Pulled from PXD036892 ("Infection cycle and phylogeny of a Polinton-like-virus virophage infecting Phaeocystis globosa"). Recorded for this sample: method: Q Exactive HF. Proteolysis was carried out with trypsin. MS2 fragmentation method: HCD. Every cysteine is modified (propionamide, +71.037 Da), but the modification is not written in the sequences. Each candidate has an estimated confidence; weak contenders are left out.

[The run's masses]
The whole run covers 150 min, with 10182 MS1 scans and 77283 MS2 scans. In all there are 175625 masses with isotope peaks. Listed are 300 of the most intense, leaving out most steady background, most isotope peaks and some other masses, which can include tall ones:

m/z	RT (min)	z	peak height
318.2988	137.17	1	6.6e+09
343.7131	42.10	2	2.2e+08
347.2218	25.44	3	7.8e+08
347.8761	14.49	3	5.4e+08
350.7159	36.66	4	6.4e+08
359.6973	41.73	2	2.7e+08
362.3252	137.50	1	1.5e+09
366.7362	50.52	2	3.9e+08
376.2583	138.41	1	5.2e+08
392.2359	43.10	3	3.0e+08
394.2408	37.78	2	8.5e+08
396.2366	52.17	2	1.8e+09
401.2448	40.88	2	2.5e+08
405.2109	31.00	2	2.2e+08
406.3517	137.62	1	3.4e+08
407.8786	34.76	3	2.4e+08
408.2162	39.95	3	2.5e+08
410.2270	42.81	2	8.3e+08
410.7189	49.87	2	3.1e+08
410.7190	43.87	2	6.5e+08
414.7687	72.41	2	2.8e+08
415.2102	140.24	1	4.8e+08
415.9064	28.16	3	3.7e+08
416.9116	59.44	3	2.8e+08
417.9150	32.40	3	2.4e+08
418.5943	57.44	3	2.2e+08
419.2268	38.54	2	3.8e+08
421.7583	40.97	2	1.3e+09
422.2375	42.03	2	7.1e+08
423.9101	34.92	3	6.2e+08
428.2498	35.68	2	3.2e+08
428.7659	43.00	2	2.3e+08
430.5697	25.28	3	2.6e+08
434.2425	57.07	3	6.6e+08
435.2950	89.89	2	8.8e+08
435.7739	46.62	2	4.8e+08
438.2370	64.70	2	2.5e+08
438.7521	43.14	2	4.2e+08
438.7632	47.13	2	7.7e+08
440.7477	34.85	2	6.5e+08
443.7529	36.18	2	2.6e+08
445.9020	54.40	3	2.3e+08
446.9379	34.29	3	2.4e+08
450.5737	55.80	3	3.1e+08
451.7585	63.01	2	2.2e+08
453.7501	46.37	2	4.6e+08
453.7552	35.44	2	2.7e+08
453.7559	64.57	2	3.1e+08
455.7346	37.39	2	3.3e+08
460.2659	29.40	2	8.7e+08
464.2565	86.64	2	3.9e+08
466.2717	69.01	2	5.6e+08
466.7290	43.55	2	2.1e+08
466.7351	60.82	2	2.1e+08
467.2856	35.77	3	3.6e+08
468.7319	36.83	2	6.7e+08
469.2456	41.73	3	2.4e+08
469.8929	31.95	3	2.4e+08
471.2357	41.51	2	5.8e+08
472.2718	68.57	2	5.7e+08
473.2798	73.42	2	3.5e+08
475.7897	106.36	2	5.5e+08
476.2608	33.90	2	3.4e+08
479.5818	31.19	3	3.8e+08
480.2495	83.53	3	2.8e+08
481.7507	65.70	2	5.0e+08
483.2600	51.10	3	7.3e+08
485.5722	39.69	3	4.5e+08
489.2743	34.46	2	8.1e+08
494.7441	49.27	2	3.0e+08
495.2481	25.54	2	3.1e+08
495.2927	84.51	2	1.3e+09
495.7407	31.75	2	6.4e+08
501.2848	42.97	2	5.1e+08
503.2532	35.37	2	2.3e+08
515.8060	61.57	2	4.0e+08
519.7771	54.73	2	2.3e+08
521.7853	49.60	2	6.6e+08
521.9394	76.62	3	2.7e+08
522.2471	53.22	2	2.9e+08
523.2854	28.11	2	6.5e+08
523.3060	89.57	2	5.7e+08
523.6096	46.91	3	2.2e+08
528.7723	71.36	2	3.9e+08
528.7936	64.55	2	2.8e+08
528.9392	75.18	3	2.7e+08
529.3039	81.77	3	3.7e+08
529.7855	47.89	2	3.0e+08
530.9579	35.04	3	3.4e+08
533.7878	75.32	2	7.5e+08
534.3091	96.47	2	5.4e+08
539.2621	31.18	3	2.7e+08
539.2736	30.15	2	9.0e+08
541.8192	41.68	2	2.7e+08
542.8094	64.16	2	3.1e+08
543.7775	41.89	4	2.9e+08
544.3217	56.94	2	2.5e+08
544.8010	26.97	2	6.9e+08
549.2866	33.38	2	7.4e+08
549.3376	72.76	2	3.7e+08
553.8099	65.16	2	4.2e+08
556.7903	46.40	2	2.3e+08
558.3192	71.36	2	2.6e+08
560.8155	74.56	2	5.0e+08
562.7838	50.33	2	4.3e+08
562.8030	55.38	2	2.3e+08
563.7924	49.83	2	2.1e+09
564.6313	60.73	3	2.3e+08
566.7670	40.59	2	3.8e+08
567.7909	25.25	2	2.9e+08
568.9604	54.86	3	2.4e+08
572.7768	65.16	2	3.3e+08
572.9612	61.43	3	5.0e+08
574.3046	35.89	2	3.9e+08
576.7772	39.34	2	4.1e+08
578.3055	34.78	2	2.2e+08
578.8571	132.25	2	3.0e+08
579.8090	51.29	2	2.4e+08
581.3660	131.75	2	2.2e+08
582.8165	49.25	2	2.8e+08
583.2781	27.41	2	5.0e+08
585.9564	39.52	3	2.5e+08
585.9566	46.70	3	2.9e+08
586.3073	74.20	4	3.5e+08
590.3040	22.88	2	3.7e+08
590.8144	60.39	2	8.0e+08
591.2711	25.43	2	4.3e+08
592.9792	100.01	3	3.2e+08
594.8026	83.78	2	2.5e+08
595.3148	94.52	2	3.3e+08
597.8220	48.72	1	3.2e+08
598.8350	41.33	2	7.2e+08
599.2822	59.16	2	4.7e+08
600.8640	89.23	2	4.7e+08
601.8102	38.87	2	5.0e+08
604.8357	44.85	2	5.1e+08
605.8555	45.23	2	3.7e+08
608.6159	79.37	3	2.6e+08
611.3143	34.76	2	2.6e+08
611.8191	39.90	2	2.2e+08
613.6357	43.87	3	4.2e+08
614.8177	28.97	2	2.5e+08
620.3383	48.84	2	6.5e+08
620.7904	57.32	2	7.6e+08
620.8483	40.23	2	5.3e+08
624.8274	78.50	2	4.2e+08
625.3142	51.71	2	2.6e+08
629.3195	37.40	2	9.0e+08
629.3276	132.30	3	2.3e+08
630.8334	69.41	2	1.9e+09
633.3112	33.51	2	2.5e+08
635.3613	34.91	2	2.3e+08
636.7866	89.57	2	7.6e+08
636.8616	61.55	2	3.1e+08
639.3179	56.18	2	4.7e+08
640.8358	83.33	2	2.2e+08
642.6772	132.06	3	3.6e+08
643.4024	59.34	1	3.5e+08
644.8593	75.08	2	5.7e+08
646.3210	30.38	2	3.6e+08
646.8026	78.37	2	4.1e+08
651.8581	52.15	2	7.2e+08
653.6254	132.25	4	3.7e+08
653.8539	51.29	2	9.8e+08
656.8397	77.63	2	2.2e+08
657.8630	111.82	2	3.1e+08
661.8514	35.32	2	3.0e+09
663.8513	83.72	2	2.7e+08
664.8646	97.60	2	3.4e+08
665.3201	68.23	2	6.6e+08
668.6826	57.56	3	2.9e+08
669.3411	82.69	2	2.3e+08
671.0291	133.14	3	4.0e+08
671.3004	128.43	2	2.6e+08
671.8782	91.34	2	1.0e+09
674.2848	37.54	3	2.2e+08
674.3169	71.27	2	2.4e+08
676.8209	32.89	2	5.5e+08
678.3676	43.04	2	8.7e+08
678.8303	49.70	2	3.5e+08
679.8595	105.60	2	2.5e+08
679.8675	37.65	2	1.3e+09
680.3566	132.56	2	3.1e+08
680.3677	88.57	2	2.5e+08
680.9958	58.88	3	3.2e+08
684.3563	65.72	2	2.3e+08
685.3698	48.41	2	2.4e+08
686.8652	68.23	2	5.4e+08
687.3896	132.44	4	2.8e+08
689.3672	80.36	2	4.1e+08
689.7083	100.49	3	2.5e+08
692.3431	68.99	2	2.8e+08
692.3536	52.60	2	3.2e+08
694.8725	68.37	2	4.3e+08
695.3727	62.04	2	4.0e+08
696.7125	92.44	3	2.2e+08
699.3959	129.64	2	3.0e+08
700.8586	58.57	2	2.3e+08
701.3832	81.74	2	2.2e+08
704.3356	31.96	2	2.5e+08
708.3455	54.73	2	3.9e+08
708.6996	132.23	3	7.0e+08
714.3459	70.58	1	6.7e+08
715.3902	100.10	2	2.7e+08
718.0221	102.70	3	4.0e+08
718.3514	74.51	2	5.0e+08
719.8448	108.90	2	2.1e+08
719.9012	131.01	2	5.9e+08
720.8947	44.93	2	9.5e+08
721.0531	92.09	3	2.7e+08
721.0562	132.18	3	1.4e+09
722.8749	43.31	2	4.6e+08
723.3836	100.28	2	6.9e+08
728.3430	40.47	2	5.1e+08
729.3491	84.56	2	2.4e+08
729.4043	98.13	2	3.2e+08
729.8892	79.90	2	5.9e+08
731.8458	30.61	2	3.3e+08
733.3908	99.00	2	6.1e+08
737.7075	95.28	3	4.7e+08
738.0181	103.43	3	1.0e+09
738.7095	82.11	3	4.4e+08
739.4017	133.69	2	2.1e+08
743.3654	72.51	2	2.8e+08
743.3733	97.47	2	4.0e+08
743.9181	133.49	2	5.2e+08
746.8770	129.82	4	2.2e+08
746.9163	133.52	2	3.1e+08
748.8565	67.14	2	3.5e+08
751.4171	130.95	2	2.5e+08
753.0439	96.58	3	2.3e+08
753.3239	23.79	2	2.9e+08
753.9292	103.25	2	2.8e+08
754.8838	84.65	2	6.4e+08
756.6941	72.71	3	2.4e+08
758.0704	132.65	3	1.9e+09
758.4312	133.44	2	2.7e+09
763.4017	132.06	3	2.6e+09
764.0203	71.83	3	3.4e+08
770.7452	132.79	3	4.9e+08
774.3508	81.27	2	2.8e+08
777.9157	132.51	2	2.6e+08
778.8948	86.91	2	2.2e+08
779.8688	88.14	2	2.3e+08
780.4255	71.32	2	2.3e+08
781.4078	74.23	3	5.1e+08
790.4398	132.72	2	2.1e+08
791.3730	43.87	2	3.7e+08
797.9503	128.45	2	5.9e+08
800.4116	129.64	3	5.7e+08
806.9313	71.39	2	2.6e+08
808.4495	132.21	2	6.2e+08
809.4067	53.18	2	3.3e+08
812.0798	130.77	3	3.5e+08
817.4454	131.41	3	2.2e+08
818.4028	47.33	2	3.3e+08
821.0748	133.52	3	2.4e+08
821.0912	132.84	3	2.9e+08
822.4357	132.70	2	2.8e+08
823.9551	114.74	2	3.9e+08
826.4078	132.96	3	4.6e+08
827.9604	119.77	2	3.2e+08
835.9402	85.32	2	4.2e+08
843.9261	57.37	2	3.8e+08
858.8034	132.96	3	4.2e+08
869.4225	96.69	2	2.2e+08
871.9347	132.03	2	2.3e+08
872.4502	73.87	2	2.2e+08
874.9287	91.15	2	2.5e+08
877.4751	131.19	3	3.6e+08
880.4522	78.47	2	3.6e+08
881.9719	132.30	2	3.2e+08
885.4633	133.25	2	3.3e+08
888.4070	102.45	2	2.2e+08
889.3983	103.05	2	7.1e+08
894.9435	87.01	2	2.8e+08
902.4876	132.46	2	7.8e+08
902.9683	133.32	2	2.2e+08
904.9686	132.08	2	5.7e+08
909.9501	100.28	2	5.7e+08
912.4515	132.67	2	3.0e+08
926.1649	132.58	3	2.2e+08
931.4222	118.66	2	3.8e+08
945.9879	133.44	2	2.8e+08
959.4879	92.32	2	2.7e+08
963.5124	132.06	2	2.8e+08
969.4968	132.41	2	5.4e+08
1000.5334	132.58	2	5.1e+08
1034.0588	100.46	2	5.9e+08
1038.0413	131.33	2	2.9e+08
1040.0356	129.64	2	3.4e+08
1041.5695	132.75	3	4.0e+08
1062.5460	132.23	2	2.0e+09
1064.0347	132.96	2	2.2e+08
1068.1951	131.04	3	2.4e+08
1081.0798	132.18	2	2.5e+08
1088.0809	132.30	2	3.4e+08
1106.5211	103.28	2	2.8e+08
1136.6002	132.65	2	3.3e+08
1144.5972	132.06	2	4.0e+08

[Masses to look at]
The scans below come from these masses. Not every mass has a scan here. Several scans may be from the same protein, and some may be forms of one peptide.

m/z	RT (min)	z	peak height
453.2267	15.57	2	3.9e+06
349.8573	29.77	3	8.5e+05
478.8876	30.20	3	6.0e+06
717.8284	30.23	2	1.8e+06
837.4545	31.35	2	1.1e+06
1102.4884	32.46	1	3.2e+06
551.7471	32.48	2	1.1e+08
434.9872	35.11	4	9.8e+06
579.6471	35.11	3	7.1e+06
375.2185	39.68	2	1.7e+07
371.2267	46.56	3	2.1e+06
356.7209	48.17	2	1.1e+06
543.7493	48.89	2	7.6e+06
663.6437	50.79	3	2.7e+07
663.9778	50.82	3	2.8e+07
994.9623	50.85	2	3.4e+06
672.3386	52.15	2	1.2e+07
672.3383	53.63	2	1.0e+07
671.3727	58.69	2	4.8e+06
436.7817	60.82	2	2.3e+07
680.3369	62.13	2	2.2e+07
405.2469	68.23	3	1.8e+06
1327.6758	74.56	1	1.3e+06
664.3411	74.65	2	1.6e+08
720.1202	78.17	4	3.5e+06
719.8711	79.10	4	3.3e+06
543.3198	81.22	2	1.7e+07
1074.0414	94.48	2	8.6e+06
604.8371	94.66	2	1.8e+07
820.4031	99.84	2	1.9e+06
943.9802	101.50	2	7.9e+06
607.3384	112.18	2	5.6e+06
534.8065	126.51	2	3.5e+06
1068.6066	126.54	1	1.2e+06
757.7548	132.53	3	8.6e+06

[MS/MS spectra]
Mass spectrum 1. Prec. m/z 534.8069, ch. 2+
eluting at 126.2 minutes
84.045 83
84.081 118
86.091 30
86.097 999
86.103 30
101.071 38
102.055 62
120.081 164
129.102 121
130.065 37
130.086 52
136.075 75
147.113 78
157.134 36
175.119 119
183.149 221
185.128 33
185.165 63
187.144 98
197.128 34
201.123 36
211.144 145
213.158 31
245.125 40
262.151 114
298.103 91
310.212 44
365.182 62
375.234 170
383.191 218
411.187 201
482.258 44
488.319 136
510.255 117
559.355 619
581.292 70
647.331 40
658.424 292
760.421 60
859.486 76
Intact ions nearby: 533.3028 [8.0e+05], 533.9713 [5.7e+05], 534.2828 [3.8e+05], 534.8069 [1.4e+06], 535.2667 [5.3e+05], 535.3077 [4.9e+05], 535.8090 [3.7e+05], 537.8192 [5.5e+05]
Likeliest peptide: (-17.03)-QGEIVALISR, 0.99
Annotated peaks:
a1 84.045
immonium L/I 86.097
immonium Q 101.071
immonium E 102.055
internal AL-CO 157.134
y1 175.119
internal AL 185.128
internal IV-CO 185.165
internal IS 201.123
internal IV 213.158
y2-NH3 245.125
y2 262.151
b3 298.103
y3 375.234
a4 383.191
b4 411.187
a5 482.258
y4 488.319
b5 510.255
y5 559.355
b6 581.292
y6 658.424

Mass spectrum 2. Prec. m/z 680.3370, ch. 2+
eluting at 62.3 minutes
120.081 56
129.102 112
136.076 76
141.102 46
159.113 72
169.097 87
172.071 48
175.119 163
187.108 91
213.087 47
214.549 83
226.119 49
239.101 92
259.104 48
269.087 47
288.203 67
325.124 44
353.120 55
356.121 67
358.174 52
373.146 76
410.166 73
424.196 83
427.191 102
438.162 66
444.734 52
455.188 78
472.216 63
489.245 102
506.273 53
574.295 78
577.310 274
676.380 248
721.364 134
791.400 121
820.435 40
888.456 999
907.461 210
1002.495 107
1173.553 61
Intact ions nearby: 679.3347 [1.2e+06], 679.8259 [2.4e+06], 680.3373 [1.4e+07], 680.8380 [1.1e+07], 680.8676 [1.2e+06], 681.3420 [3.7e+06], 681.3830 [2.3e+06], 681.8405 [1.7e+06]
Likeliest peptide: VSGNNPDVAW(+31.99)LR, 0.90
Annotated peaks:
a2 159.113
b2-H2O 169.097
internal GN 172.071
y1 175.119
b2 187.108
internal PD 213.087
b3-H2O 226.119
internal SGN 259.104
y2 288.203
b4 358.174
internal SGNN 373.146
y7^2 444.734
b5-NH3 455.188
b5 472.216
y3-NH3 489.245
y3 506.273
y4 577.310
y5 676.380
y6 791.400
y7 888.456
y8 1002.495
y10 1173.553

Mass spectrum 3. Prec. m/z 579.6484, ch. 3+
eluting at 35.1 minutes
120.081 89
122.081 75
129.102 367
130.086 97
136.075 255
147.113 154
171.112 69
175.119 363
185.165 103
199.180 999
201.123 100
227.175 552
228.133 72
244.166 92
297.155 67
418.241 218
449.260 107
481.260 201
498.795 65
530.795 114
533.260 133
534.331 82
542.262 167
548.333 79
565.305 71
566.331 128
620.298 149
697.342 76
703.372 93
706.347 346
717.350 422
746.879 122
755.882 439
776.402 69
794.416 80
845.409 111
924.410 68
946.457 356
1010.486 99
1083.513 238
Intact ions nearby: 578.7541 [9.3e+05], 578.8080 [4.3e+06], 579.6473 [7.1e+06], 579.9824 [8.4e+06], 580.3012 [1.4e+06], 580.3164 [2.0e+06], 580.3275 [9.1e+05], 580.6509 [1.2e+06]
Likeliest peptide: LLVGASIHTQPSDKDR, 0.99
Annotated peaks:
y1 175.119
a2 199.180
internal SI 201.123
b2 227.175
internal VGA 228.133
y3 418.241
y9^2 542.262
y5 620.298
y13-H2O^2 697.342
y13^2 706.347
y6 717.350
y14-H2O^2 746.879
y14^2 755.882
y7 845.409
y8 946.457
y9 1083.513

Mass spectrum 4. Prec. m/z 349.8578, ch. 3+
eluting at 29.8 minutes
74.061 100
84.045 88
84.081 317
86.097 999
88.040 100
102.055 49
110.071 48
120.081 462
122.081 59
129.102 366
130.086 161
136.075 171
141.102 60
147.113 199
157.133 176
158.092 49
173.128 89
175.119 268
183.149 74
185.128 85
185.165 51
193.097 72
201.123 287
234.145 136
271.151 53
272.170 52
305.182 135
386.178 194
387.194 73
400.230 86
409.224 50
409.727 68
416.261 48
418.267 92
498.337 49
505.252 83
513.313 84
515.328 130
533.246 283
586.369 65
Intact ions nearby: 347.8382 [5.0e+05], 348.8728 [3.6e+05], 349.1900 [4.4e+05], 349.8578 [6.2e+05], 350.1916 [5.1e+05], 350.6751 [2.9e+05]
Likeliest peptide: NRDFPLASK, 0.99
Annotated peaks:
y1^2 74.061
immonium K-NH3 84.081
immonium L/I 86.097
immonium D 88.040
immonium F 120.081
y1-H2O 129.102
y1-NH3 130.086
y1 147.113
internal LA-CO 157.133
internal LA 185.128
y4-NH3^2 201.123
y2 234.145
b2 271.151
y3 305.182
b3 386.178
y4 418.267
a4 505.252
b4 533.246

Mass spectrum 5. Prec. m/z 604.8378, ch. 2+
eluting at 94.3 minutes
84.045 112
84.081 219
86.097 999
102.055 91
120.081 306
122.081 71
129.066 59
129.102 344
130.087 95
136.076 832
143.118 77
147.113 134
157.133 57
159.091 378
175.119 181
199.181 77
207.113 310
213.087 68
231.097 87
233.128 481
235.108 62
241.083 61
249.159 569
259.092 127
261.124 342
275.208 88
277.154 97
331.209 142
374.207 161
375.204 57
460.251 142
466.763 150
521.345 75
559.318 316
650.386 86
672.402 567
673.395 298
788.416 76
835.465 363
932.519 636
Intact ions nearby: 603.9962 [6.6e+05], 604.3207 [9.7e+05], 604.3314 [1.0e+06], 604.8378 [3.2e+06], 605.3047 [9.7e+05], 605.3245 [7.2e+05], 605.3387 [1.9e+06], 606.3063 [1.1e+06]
Likeliest peptide: YLPYLVEGVR, 0.99
Annotated peaks:
immonium E-H2O 84.045
immonium L/I 86.097
immonium E 102.055
immonium Y 136.076
y1 175.119
internal PY-CO 233.128
a2 249.159
internal PY 261.124
b2 277.154
y3 331.209
b3 374.207
y4 460.251
y8^2 466.763
y5 559.318
y6 672.402
y7 835.465
y8 932.519

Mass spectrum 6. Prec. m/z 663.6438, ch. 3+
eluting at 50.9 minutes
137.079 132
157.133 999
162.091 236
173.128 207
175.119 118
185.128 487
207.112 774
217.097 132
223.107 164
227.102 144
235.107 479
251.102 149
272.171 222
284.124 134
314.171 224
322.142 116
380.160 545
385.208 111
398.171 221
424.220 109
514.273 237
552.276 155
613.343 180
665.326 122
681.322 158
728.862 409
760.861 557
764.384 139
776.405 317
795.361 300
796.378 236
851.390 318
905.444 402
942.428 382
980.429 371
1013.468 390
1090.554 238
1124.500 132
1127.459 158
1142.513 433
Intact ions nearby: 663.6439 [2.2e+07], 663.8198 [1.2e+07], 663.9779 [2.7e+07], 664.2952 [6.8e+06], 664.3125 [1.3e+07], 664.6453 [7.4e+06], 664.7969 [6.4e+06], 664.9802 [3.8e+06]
Likeliest peptide: FSYAPEGM(+15.99)GKEYVNQPR, 0.99
Annotated peaks:
y1 175.119
a2 207.112
b2-H2O 217.097
internal SY-CO 223.107
internal PE 227.102
b2 235.107
internal SY 251.102
y2 272.171
internal PEG 284.124
internal SYA 322.142
b3-H2O 380.160
b3 398.171
y4 514.273
y5 613.343
y13-CH4SO^2 728.862
y13^2 760.861
y14-CH4SO^2 764.384
y6 776.405
y14^2 796.378
y7 905.444
y9 1090.554
Probable co-eluting peptide: SLM(+15.99)EGEDVEFR (2+), giving y5 665.326, y7 851.390, y8 980.429, y9 1127.459

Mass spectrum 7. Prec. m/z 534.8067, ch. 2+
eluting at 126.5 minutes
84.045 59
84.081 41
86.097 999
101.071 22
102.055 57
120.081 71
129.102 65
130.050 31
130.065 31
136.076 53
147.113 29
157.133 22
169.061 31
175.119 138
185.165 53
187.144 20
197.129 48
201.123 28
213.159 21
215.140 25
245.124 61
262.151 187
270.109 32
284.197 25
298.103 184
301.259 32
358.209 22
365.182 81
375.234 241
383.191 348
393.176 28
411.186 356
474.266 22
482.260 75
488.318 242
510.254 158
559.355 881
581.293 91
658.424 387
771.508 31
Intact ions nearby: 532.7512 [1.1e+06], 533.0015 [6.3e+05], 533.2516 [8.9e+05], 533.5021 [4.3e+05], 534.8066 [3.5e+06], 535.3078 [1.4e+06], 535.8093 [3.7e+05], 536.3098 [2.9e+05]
Same precursor as scan 1 and at about the same time. The peaks in common include that scan's b5, b6, y1, y2, y3, y4, y5 and y6.
Likeliest peptide: (-17.03)-QGEIVALISR, 0.99
Annotated peaks:
a1 84.045
immonium L/I 86.097
immonium Q 101.071
immonium E 102.055
b2 169.061
y1 175.119
internal IV-CO 185.165
internal IS 201.123
internal IV 213.159
y2-NH3 245.124
y2 262.151
a3 270.109
internal IVA 284.197
b3 298.103
y3-NH3 358.209
y3 375.234
a4 383.191
b4-H2O 393.176
b4 411.186
a5 482.260
y4 488.318
b5 510.254
y5 559.355
b6 581.293
y6 658.424
y7 771.508

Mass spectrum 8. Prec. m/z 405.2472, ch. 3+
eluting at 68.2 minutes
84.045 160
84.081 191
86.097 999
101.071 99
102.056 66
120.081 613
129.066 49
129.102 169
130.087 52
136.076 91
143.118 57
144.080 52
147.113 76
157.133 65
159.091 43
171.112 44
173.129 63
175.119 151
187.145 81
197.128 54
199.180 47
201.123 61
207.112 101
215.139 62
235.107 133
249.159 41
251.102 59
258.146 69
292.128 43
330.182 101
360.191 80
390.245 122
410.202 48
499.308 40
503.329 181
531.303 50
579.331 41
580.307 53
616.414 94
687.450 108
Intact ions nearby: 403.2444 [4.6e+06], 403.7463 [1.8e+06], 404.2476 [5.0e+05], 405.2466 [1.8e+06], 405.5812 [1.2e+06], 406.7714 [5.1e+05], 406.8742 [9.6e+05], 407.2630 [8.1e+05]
Likeliest peptide: QGEIVALISRK, 0.99
Annotated peaks:
immonium E-H2O 84.045
immonium K-NH3 84.081
immonium L/I 86.097
a1 101.071
immonium E 102.056
y1-H2O 129.102
y1-NH3 130.087
y1 147.113
y3 390.245
b4-H2O 410.202
y4 503.329
b6-H2O 580.307
y5 616.414
y6 687.450

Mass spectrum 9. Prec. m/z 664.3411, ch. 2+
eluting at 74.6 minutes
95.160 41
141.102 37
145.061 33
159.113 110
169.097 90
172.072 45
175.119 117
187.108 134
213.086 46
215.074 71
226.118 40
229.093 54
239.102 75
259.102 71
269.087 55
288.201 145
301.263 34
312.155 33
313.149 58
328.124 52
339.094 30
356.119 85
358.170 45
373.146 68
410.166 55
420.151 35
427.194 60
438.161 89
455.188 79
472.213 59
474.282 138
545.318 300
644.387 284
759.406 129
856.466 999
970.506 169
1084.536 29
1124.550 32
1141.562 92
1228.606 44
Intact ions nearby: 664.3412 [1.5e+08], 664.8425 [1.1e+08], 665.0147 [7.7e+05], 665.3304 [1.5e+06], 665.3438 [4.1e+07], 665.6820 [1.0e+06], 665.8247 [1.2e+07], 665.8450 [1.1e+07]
Against scan 2, this peptide measures about 31.99 Da lighter. The peaks in common include scan 2's b2, b4, b5, y1 and y2. Shifted by that mass: scan 2's y3 to 474.282, y4 to 545.318, y5 to 644.387, y6 to 759.406, y7 to 856.466.
Likeliest peptide: VSGNNPDVAWLR, 0.99
Annotated peaks:
internal SG 145.061
a2 159.113
b2-H2O 169.097
internal GN 172.072
y1 175.119
b2 187.108
internal PD 213.086
b3-H2O 226.118
internal NN 229.093
internal SGN 259.102
y2 288.201
internal PDV 312.155
b4 358.170
internal SGNN 373.146
b5-NH3 455.188
b5 472.213
y3 474.282
y4 545.318
y5 644.387
y6 759.406
y7 856.466
y8 970.506
y9 1084.536
y10-NH3 1124.550
y10 1141.562
y11 1228.606

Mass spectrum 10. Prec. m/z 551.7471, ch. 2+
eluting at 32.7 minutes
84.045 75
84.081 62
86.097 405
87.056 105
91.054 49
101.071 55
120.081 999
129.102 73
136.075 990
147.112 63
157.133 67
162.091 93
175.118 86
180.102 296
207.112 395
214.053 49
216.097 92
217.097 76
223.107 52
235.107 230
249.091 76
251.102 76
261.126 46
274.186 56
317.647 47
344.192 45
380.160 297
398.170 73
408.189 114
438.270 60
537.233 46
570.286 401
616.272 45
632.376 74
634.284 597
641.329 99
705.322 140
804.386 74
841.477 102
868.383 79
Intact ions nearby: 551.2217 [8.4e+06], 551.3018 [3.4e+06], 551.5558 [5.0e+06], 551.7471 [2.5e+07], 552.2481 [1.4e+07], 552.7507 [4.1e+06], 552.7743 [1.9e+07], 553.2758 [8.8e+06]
Compared with scan 6, this peptide measures about 886.43 Da lighter. The peaks in common include that scan's b2 and b3. Shifted by that mass, divided by the ion's charge: scan 6's y13^2 to 317.647 (y6^2 here).
Likeliest peptide: FSYAPEGM(+15.99)GK, 0.99
Annotated peaks:
immonium E-H2O 84.045
immonium K-NH3 84.081
immonium F 120.081
y1-H2O 129.102
immonium Y 136.075
y1 147.112
a2 207.112
b2-H2O 217.097
internal SY-CO 223.107
b2 235.107
internal SY 251.102
y6^2 317.647
y4-CH4SO 344.192
b3-H2O 380.160
b3 398.170
y4 408.189
y5 537.233
y6-CH4SO 570.286
y6-H2O 616.272
y6 634.284
y7 705.322
y8-CH4SO 804.386
y8 868.383

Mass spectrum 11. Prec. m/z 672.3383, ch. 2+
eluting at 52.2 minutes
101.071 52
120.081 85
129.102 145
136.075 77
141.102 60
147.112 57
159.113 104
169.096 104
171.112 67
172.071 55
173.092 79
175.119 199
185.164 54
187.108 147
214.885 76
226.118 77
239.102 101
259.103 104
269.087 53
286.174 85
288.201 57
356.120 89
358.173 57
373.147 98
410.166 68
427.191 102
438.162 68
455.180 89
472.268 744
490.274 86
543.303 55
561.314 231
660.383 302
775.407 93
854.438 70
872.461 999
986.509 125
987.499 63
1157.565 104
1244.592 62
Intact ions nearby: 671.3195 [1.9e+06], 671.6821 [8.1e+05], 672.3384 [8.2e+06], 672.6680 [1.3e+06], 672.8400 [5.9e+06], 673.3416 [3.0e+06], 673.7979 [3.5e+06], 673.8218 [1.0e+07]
Compared with scan 9, this peptide measures about 15.99 Da heavier. Shared peaks include that scan's b2, b4, y1 and y2. Shifted by that mass: that scan's y3 to 490.274, y4 to 561.314, y5 to 660.383, y6 to 775.407, y7 to 872.461.
Likeliest peptide: VSGNNPDVAW(+15.99)LR, 0.90
Annotated peaks:
a2 159.113
b2-H2O 169.096
internal VA 171.112
internal GN 172.071
y1 175.119
b2 187.108
b3-H2O 226.118
internal SGN 259.103
y2 288.201
b4 358.173
internal SGNN 373.147
b5-NH3 455.180
y3-H2O 472.268
y3 490.274
y4-H2O 543.303
y4 561.314
y5 660.383
y6 775.407
y7 872.461
y8 986.509
y10 1157.565
y11 1244.592

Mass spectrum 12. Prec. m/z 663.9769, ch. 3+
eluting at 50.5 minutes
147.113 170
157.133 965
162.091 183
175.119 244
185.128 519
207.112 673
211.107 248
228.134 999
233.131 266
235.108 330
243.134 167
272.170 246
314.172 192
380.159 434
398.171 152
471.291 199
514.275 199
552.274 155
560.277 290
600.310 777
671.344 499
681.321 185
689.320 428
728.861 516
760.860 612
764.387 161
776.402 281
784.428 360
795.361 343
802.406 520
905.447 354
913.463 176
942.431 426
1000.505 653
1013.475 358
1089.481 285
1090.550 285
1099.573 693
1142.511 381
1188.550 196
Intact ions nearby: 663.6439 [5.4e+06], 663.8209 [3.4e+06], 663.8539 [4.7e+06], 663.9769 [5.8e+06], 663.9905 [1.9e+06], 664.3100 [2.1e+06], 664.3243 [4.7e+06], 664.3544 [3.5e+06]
Likeliest peptide: FSYAPEGM(+15.99)GKEYVNQPR with an M+1 precursor, 0.90; else FSYAP(+15.99)EGMGKEYVNQPR with an M+1 precursor, 0.05
The fragments leave the site open.
Annotated peaks (best match):
y1 175.119
a2 207.112
b2 235.108
y2 272.170
b3-H2O 380.159
b3 398.171
y4 514.275
y13-CH4SO^2 728.861
y13^2 760.860
y6 776.402
b14^2 795.361
y7 905.447
y9 1090.550

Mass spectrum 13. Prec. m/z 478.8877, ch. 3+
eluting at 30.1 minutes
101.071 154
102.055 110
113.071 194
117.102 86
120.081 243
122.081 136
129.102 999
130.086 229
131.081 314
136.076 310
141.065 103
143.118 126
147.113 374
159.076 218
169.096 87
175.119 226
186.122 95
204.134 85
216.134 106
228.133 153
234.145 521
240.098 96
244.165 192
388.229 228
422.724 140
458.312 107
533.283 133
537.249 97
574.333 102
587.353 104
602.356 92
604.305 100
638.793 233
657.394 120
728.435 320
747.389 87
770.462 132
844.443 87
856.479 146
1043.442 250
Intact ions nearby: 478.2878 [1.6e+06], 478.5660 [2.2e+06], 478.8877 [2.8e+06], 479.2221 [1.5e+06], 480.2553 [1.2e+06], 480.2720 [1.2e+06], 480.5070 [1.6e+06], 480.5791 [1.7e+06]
Likeliest peptide: GTSADRYFSTDSK, 0.90
Annotated peaks:
immonium F 120.081
y1-H2O 129.102
y1-NH3 130.086
a2 131.081
immonium Y 136.076
b2-H2O 141.065
y1 147.113
b2 159.076
y2-H2O 216.134
y2 234.145
y5 537.249
y11^2 638.793

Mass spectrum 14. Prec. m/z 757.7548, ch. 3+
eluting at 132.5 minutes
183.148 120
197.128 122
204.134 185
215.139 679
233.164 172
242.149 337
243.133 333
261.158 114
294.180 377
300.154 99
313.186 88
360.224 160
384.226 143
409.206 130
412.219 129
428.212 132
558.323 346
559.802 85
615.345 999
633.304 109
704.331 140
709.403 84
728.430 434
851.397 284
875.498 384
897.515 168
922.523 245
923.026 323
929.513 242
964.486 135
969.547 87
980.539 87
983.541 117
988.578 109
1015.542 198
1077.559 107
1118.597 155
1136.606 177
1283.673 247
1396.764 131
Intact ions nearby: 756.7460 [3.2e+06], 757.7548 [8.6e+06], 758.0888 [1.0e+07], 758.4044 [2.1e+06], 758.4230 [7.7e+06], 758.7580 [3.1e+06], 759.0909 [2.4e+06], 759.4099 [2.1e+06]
Likeliest peptide: AGLADPSRPLASFLFLGPTGVGK, 0.99
Annotated peaks:
y2 204.134
internal FL-CO 233.164
b3 242.149
internal FL 261.158
internal LAD 300.154
b4 313.186
y4 360.224
internal PTGVG 412.219
b5 428.212
y6 558.323
b12-H2O^2 559.802
y7 615.345
y8 728.430
y9 875.498
y18^2 922.523
y18^2 isotope 923.026
y10 988.578
b12-H2O 1118.597
b12 1136.606
b13 1283.673
b14 1396.764

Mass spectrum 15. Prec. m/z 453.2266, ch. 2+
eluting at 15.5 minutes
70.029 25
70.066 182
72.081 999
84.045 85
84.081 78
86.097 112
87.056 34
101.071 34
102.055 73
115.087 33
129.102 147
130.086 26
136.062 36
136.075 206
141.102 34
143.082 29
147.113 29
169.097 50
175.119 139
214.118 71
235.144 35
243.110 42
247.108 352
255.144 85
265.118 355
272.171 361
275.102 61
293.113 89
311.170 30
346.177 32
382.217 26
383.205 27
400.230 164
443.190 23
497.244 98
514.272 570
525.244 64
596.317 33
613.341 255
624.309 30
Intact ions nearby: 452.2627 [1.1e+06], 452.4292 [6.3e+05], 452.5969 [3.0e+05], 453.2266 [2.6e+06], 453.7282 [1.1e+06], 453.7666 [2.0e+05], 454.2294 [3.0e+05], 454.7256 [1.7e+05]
Compared with scan 6, the neutral mass is about 1083.47 Da lighter. Recurring here: that scan's y1, y2, y4 and y5.
Likeliest peptide: EYVNQPR, 0.95
Annotated peaks:
immonium P 70.066
immonium V 72.081
immonium E-H2O 84.045
immonium N 87.056
immonium Q 101.071
a1 102.055
immonium Y 136.075
y1 175.119
internal VN 214.118
internal NQ 243.110
y2-NH3 255.144
a2 265.118
y2 272.171
b2-H2O 275.102
b2 293.113
y3-H2O 382.217
y3-NH3 383.205
y3 400.230
y4-NH3 497.244
y4 514.272
y5-NH3 596.317
y5 613.341

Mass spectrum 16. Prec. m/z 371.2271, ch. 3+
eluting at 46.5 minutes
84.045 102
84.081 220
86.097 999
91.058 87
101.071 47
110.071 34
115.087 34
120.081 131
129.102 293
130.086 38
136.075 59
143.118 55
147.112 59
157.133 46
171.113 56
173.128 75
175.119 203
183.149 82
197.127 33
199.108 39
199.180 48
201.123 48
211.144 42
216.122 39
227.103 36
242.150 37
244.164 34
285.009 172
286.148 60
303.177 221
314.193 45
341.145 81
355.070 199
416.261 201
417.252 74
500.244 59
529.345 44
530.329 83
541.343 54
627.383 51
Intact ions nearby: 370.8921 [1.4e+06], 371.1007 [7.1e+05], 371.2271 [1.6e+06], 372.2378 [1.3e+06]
Likeliest peptide: IKPENLLQR with an M+1 precursor, 0.98
Annotated peaks:
immonium E-H2O 84.045
immonium K-NH3 84.081
immonium L/I 86.097
immonium Q 101.071
y1 175.119
y2-NH3 286.148
y2 303.177
internal PEN 341.145
y3 416.261
y4 529.345

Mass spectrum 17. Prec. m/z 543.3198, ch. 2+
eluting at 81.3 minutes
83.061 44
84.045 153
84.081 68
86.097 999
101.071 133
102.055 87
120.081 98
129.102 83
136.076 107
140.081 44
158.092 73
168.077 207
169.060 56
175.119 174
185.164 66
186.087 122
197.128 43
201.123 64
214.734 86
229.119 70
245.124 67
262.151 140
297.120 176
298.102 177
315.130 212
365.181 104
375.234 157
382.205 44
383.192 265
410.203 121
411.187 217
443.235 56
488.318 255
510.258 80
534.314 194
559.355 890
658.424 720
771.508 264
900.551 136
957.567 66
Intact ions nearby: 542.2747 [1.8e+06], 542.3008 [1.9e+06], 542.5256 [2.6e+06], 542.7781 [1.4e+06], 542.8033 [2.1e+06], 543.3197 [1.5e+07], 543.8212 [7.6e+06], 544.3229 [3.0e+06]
Compared with scan 1, this peptide measures about 17.03 Da heavier. Recurring here: scan 1's y1, y2, y3, y4, y5 and y6. Moved by the same mass: scan 1's b3 to 315.130.
Likeliest peptide: QGEIVALISR, 0.99
Annotated peaks:
immonium E-H2O 84.045
immonium L/I 86.097
a1 101.071
immonium E 102.055
a2 158.092
b2-H2O 168.077
b2-NH3 169.060
y1 175.119
b2 186.087
internal IS 201.123
y2-NH3 245.124
y2 262.151
b3-H2O 297.120
b3-NH3 298.102
b3 315.130
y3 375.234
b4-H2O 410.203
b4-NH3 411.187
y4 488.318
b5-NH3 510.258
prec-H2O^2 534.314
y5 559.355
y6 658.424
y7 771.508
y8 900.551
y9 957.567

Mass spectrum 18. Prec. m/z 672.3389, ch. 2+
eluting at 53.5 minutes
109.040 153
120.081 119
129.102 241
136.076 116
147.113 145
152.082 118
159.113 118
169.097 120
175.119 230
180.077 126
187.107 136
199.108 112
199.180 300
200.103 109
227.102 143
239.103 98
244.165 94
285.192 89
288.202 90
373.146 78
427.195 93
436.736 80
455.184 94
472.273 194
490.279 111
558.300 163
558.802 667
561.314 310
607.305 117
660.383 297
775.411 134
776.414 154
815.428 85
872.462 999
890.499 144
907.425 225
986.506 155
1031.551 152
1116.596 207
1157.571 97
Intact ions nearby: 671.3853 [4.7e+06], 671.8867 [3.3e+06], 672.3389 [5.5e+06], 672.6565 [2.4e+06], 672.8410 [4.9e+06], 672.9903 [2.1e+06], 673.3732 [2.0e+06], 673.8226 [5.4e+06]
The same precursor as scan 11. Recurring here: scan 11's y2, y3, y4, y5, y6, y7, y8 and y10.
Likeliest peptide: VSGNNPDVAW(+15.99)LR, 0.90
Annotated peaks:
a2 159.113
b2-H2O 169.097
y1 175.119
b2 187.107
y2 288.202
internal SGNN 373.146
y7^2 436.736
b5-NH3 455.184
y3 490.279
y4 561.314
y5 660.383
y6 775.411
y7 872.462
y8 986.506
y10 1157.571

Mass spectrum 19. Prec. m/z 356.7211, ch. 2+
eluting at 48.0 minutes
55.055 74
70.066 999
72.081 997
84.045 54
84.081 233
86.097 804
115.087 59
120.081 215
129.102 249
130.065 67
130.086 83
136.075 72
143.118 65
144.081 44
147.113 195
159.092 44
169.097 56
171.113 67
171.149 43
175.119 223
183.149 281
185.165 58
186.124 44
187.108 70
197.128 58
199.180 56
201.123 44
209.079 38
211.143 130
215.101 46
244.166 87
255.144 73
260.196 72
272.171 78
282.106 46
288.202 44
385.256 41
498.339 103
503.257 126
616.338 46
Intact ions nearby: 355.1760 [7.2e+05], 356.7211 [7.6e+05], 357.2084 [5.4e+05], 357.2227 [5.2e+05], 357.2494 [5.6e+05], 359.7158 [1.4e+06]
Likeliest peptide: no reliable match

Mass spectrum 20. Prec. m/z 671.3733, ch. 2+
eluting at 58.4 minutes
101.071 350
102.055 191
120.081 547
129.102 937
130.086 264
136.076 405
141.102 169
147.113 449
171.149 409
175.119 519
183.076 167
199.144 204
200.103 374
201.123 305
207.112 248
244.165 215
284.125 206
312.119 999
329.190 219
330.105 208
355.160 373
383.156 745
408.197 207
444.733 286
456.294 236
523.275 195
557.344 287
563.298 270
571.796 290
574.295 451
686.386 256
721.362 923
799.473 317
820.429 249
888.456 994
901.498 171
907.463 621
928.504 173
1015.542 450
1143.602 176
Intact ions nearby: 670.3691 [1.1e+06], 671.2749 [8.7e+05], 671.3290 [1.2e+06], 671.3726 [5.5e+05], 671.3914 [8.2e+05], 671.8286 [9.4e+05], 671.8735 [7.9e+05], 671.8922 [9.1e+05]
Likeliest peptide: VVQSELETPLAR, 0.99
Annotated peaks:
immonium Q 101.071
immonium E 102.055
a2 171.149
y1 175.119
b2 199.144
y4 456.294
y5 557.344
y10-H2O^2 563.298
y6 686.386
y7 799.473
y8 928.504
y9 1015.542
y10 1143.602

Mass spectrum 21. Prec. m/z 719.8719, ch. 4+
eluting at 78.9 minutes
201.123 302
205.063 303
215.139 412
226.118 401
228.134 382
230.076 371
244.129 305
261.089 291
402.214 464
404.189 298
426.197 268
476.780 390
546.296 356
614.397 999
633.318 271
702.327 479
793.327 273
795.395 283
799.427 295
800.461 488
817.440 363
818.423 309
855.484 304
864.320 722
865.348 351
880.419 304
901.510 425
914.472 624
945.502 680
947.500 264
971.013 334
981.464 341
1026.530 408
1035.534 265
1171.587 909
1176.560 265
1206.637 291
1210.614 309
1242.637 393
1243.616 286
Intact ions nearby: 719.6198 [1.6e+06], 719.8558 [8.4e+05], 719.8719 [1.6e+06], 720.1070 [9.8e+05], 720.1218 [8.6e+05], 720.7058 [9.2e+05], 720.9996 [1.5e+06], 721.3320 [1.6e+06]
Likeliest peptide: ASTM(+15.99)GMIVQLTELNKEPEANKNALEK with an M+1 precursor, 0.45; else ASTMGM(+15.99)IVQLTELNKEPEANKNALEK with an M+1 precursor, 0.15
The fragments leave the site open.
Annotated peaks (best match):
y14^2 799.427
y16^2 914.472
y17^2 971.013
y18-NH3^2 1026.530
y21^2 1206.637
y11 1242.637

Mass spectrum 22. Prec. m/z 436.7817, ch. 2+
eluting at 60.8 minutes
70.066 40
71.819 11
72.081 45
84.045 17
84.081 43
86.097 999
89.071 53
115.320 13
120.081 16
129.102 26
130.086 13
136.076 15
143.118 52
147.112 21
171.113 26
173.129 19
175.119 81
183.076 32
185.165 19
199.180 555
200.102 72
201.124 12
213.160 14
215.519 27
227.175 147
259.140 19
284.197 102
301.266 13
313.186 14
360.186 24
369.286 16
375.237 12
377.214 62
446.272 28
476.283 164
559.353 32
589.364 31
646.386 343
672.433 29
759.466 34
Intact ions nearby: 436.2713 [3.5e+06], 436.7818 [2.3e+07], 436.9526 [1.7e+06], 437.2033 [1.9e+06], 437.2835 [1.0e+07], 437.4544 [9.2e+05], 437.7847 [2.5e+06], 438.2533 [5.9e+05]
Likeliest peptide: LLGIVTTR, 0.99
Annotated peaks:
immonium V 72.081
immonium L/I 86.097
internal LG-CO 143.118
internal LG 171.113
internal VT-CO 173.129
y1 175.119
internal IV-CO 185.165
a2 199.180
internal VT 201.124
internal IV 213.160
b2 227.175
y2-NH3 259.140
b3 284.197
y3-NH3 360.186
y3 377.214
y4 476.283
y5 589.364
y6 646.386
y7 759.466

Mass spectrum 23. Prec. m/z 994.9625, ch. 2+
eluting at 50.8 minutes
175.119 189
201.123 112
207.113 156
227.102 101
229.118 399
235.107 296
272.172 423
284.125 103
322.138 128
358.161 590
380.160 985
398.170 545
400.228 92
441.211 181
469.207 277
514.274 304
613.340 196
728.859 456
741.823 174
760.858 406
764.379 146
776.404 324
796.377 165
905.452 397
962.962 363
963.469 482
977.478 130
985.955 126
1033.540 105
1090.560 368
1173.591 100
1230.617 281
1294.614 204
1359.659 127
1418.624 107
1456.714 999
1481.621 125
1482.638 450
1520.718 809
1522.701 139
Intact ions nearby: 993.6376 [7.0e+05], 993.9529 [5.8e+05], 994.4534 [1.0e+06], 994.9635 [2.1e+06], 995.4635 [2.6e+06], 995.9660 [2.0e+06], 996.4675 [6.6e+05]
The same neutral mass as scan 6, in a different charge state and at about the same time. Recurring here: scan 6's y2, y4, y5, y6, y7, y9, y13^2 and y14^2.
Likeliest peptide: FSYAPEGM(+15.99)GKEYVNQPR, 0.99
Annotated peaks:
y1 175.119
a2 207.113
internal PE 227.102
b2 235.107
y2 272.172
internal PEG 284.125
internal SYA 322.138
b3-H2O 380.160
b3 398.170
y3 400.228
a4 441.211
b4 469.207
y4 514.274
y5 613.340
y13-CH4SO^2 728.859
y13^2 760.858
y14-CH4SO^2 764.379
y6 776.404
y14^2 796.377
y7 905.452
prec-CH4SO^2 962.962
prec-CH4SO^2 isotope 963.469
prec-H2O^2 985.955
y8 1033.540
y9 1090.560
y10-CH4SO 1173.591
y11-CH4SO 1230.617
y11 1294.614
y12-CH4SO 1359.659
y13-CH4SO 1456.714
y13 1520.718

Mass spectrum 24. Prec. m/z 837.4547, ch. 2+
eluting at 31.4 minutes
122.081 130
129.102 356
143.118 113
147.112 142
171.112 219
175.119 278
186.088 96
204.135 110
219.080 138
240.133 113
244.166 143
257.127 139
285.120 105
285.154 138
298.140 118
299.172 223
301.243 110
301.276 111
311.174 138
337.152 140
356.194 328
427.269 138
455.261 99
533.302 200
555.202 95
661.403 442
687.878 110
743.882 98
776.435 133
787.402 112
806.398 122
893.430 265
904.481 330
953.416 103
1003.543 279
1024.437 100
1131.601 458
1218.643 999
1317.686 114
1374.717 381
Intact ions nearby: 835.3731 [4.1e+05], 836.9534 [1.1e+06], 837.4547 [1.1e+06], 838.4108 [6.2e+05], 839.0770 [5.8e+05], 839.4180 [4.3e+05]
Likeliest peptide: VAQGVSGAVQDKGSLTR with an M+1 precursor, 0.99
Annotated peaks:
a2 143.118
b2 171.112
y1 175.119
internal QG 186.088
internal QGV 285.154
b3 299.172
b4 356.194
a5 427.269
b5 455.261
y5 533.302
y6 661.403
y14^2 687.878
y7 776.435
y8 904.481
y9 1003.543
y11 1131.601
y12 1218.643
y14 1374.717

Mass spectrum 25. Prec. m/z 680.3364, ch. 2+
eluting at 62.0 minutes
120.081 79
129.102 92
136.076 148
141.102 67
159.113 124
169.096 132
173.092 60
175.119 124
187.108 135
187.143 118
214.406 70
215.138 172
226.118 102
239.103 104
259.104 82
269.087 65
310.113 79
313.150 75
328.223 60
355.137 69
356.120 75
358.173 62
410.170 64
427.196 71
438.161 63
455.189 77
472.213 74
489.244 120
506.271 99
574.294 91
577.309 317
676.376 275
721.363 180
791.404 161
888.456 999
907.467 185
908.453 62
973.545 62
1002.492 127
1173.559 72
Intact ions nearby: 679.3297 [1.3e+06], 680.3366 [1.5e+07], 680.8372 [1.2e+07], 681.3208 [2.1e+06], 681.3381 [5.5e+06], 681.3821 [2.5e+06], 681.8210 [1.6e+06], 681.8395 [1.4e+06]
Same precursor as scan 2 and at about the same time. Recurring here: scan 2's y1, y3, y4, y5, y6, y7, y8 and y10.
Likeliest peptide: VSGNNPDVAW(+31.99)LR, 0.90
Annotated peaks:
a2 159.113
b2-H2O 169.096
y1 175.119
b2 187.108
b3-H2O 226.118
internal SGN 259.104
b4 358.173
b5-NH3 455.189
b5 472.213
y3-NH3 489.244
y3 506.271
y4 577.309
y5 676.376
y6 791.404
y7 888.456
y8 1002.492
y10 1173.559

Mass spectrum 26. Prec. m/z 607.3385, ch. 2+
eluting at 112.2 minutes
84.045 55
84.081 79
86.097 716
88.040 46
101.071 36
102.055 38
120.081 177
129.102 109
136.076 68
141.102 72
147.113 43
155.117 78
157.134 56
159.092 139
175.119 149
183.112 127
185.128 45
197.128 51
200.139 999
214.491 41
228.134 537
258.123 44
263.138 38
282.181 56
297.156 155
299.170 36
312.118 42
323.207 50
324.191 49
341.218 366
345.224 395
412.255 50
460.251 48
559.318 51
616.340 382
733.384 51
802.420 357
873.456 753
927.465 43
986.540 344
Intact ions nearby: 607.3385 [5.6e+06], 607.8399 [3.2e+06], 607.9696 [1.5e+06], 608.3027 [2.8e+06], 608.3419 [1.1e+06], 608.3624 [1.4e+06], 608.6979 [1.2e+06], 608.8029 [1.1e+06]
Likeliest peptide: NLIAWGVDGLR, 0.99
Annotated peaks:
immonium L/I 86.097
immonium D 88.040
internal IA-CO 157.134
immonium W 159.092
y1 175.119
internal IA 185.128
a2 200.139
b2 228.134
internal AW 258.123
b3-H2O 323.207
b3-NH3 324.191
b3 341.218
y3 345.224
b4 412.255
y4 460.251
y5 559.318
y6 616.340
y7 802.420
y8 873.456
y9 986.540

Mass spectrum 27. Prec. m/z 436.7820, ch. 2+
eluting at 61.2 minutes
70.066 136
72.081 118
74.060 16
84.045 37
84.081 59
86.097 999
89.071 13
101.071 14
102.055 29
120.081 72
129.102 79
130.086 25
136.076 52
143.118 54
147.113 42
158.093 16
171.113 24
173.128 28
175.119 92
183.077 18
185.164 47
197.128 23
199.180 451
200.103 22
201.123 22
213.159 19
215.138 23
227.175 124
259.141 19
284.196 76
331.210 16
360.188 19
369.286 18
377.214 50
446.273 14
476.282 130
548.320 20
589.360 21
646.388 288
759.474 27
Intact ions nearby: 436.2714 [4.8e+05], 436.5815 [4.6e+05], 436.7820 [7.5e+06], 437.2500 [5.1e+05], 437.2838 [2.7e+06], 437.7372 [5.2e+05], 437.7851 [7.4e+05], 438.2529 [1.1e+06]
Same precursor as scan 22 and at about the same time. The peaks in common include that scan's b2, b3, y1, y3, y4, y5, y6 and y7.
Likeliest peptide: LLGIVTTR, 0.99
Annotated peaks:
immonium V 72.081
immonium T 74.060
immonium L/I 86.097
internal LG-CO 143.118
y1-NH3 158.093
internal LG 171.113
internal VT-CO 173.128
y1 175.119
internal IV-CO 185.164
a2 199.180
internal VT 201.123
internal IV 213.159
b2 227.175
y2-NH3 259.141
b3 284.196
y3-NH3 360.188
y3 377.214
y4 476.282
y5 589.360
y6 646.388
y7 759.474

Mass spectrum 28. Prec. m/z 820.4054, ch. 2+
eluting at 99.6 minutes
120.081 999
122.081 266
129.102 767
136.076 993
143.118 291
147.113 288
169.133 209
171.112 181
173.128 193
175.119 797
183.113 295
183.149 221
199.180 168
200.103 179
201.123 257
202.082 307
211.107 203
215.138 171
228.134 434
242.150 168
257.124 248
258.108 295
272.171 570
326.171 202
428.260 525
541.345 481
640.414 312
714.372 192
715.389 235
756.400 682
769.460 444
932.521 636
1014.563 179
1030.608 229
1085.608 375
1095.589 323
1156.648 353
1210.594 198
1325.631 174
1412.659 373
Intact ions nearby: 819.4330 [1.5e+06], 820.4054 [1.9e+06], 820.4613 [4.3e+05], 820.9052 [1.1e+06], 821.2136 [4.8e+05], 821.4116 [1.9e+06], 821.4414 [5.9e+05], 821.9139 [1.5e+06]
Likeliest peptide: LNSDDYYEVLGVPR, 0.99
Annotated peaks:
immonium Y 136.076
internal LG-CO 143.118
internal LG 171.112
y1 175.119
internal NS 202.082
b2-NH3 211.107
b2 228.134
y2 272.171
y4 428.260
y5 541.345
y6 640.414
y7 769.460
y8 932.521
y9 1095.589
y10 1210.594
y11 1325.631
y12 1412.659

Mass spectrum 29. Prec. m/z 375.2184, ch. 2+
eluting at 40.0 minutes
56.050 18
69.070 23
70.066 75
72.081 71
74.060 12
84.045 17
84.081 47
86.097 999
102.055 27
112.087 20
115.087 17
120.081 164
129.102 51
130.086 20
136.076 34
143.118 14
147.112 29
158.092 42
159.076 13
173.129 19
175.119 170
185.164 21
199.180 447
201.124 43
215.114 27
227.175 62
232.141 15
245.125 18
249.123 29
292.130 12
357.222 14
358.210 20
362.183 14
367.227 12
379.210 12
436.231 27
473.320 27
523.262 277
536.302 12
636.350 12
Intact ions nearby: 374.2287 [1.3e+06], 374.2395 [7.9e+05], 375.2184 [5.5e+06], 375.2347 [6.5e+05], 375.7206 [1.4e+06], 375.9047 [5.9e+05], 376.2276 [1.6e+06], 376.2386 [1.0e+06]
Likeliest peptide: LISGFGR, 0.99
Annotated peaks:
immonium L/I 86.097
immonium R-NH3 112.087
immonium F 120.081
y1-NH3 158.092
internal IS-CO 173.129
y1 175.119
a2 199.180
internal IS 201.124
y2-NH3 215.114
b2 227.175
y2 232.141
internal SGF 292.130
y3-NH3 362.183
y3 379.210
y4 436.231
y5 523.262
y6 636.350

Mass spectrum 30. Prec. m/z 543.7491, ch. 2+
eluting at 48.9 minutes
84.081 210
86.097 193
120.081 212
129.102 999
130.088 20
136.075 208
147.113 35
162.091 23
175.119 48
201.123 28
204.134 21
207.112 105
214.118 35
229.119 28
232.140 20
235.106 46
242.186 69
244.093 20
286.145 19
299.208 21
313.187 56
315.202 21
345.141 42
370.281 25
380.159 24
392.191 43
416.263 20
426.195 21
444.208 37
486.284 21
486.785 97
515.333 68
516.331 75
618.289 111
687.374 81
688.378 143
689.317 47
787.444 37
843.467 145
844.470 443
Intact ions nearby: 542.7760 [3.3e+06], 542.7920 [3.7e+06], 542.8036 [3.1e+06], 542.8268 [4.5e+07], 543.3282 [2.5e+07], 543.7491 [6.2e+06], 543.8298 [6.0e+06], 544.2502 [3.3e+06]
Against scan 10, the neutral mass is about 16.00 Da lighter. Recurring here: scan 10's b2 and y1. Moved by the same mass: scan 10's y4 to 392.191, y6 to 618.289, y7 to 689.317.
Likeliest peptide: FSYAPEGMGK, 0.99
Annotated peaks:
immonium K-NH3 84.081
immonium F 120.081
y1-H2O 129.102
y1-NH3 130.088
immonium Y 136.075
y1 147.113
y2 204.134
a2 207.112
b2 235.106
b3-H2O 380.159
y4 392.191
y6 618.289
y7 689.317

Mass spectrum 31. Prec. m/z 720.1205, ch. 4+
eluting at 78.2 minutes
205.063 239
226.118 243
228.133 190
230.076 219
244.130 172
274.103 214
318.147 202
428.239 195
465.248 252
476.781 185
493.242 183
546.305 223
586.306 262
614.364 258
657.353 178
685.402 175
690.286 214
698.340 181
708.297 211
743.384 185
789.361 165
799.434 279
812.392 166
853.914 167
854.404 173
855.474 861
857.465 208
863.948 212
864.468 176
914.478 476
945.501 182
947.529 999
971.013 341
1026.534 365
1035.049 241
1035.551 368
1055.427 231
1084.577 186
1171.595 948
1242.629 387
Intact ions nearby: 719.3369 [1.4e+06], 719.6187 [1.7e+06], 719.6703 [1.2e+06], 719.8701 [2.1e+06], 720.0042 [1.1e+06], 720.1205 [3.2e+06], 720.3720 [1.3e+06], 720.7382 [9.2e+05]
Likeliest peptide: ASTM(+15.99)GMIVQLTELNKEPEANKNALEK with an M+2 precursor, 0.55; else ASTMGM(+15.99)IVQLTELNKEPEANKNALEK with an M+2 precursor, 0.35
The fragments leave the site open.
Annotated peaks (best match):
b7-H2O 690.286
b7 708.297
b8-H2O 789.361
y14^2 799.434
y15^2 863.948
y16^2 914.478
y17^2 971.013
y18-NH3^2 1026.534
y18^2 1035.049
y18^2 isotope 1035.551
y19^2 1084.577
y11 1242.629

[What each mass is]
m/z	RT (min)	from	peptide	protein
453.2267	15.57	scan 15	EYVNQPR	Uncharacterized protein (A0A7S0F3K9)
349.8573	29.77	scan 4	NRDFPLASK	Inosine-5'-monophosphate dehydrogenase (A0A7S0I6D9)
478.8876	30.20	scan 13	GTSADRYFSTDSK	Inosine-5'-monophosphate dehydrogenase (A0A7S0I6D9)
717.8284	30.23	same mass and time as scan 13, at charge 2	GTSADRYFSTDSK	Inosine-5'-monophosphate dehydrogenase (A0A7S0I6D9)
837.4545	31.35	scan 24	VAQGVSGAVQDKGSLTR with an M+1 precursor	Inosine-5'-monophosphate dehydrogenase (A0A7S0I6D9)
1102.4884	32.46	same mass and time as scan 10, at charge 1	FSYAPEGM(+15.99)GK	Uncharacterized protein (A0A7S0F3K9)
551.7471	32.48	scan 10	FSYAPEGM(+15.99)GK	Uncharacterized protein (A0A7S0F3K9)
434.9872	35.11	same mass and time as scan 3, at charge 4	LLVGASIHTQPSDKDR	Inosine-5'-monophosphate dehydrogenase (A0A7S0I6D9)
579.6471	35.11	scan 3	LLVGASIHTQPSDKDR	Inosine-5'-monophosphate dehydrogenase (A0A7S0I6D9)
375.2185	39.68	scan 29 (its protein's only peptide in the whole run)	LISGFGR	Uncharacterized protein (A0A7S0E592) (rests on one peptide)
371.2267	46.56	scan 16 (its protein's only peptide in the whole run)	IKPENLLQR with an M+1 precursor	J domain-containing protein (A0A7S0EWS8) (rests on one peptide)
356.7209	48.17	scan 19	unknown	-
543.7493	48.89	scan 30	FSYAPEGMGK	Uncharacterized protein (A0A7S0F3K9)
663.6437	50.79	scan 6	FSYAPEGM(+15.99)GKEYVNQPR	Uncharacterized protein (A0A7S0F3K9)
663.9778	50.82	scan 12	FSYAPEGM(+15.99)GKEYVNQPR with an M+1 precursor (site uncertain)	Uncharacterized protein (A0A7S0F3K9)
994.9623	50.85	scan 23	FSYAPEGM(+15.99)GKEYVNQPR	Uncharacterized protein (A0A7S0F3K9)
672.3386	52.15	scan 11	VSGNNPDVAW(+15.99)LR	Uncharacterized protein (A0A7S0F3K9)
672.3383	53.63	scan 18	VSGNNPDVAW(+15.99)LR	Uncharacterized protein (A0A7S0F3K9)
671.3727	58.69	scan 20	VVQSELETPLAR	Clp R domain-containing protein (A0A6T7S552)
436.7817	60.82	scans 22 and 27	LLGIVTTR	Inosine-5'-monophosphate dehydrogenase (A0A7S0I6D9)
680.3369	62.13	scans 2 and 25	VSGNNPDVAW(+31.99)LR	Uncharacterized protein (A0A7S0F3K9)
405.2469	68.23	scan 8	QGEIVALISRK	Inosine-5'-monophosphate dehydrogenase (A0A7S0I6D9)
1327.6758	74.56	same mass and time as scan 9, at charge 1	VSGNNPDVAWLR	Uncharacterized protein (A0A7S0F3K9)
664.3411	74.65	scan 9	VSGNNPDVAWLR	Uncharacterized protein (A0A7S0F3K9)
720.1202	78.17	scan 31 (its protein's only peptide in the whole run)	ASTM(+15.99)GMIVQLTELNKEPEANKNALEK with an M+2 precursor (site uncertain)	Uncharacterized protein (A0A7S0E592) (rests on one peptide)
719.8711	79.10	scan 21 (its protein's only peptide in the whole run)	ASTM(+15.99)GMIVQLTELNKEPEANKNALEK with an M+1 precursor (only a guess)	Uncharacterized protein (A0A7S0E592), if the peptide is right (rests on one peptide)
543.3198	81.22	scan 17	QGEIVALISR	Inosine-5'-monophosphate dehydrogenase (A0A7S0I6D9)
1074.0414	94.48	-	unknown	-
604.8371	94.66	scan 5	YLPYLVEGVR	Inosine-5'-monophosphate dehydrogenase (A0A7S0I6D9)
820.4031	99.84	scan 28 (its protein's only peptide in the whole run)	LNSDDYYEVLGVPR	J domain-containing protein (A0A7S0EWS8) (rests on one peptide)
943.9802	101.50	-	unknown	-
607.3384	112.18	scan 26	NLIAWGVDGLR	Inosine-5'-monophosphate dehydrogenase (A0A7S0I6D9)
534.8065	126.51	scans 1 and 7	(-17.03)-QGEIVALISR	Inosine-5'-monophosphate dehydrogenase (A0A7S0I6D9)
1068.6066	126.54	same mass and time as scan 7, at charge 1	(-17.03)-QGEIVALISR	Inosine-5'-monophosphate dehydrogenase (A0A7S0I6D9)
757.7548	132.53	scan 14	AGLADPSRPLASFLFLGPTGVGK	Clp R domain-containing protein (A0A6T7S552)

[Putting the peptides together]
- Scans 1, 3, 4, 5, 7, 8, 13, 17, 22, 24, 26 and 27: 9 peptides of Inosine-5'-monophosphate dehydrogenase (PANT1444_LOCUS21979, A0A7S0I6D9, Phaeocystis antarctica). These scans cover residues 163-170, 220-230, 235-243, 250-265, 318-328, 429-441 and 444-470 of its 520 residues.
- Scans 2, 6, 9, 10, 11, 12, 15, 18, 23, 25 and 30: 4 peptides of Uncharacterized protein (PANT1444_LOCUS16508, A0A7S0F3K9, Phaeocystis antarctica). These scans cover residues 69-85 and 122-133 of its 271 residues.
- Scans 14 and 20: 2 peptides of Clp R domain-containing protein (PANT1444_LOCUS12026, A0A6T7S552, Phaeocystis antarctica). These scans cover residues 240-262 and 472-483 of its 528 residues.
- Scans 16 and 28: 2 peptides of J domain-containing protein (PANT1444_LOCUS13439, A0A7S0EWS8, Phaeocystis antarctica). These scans cover residues 29-42 and 213-221 of its 326 residues.
- Scans 29 and 31: 2 peptides of Uncharacterized protein (PANT1444_LOCUS2736, A0A7S0E592, Phaeocystis antarctica). These scans cover residues 88-120 of its 152 residues. Scan 21 may belong here too.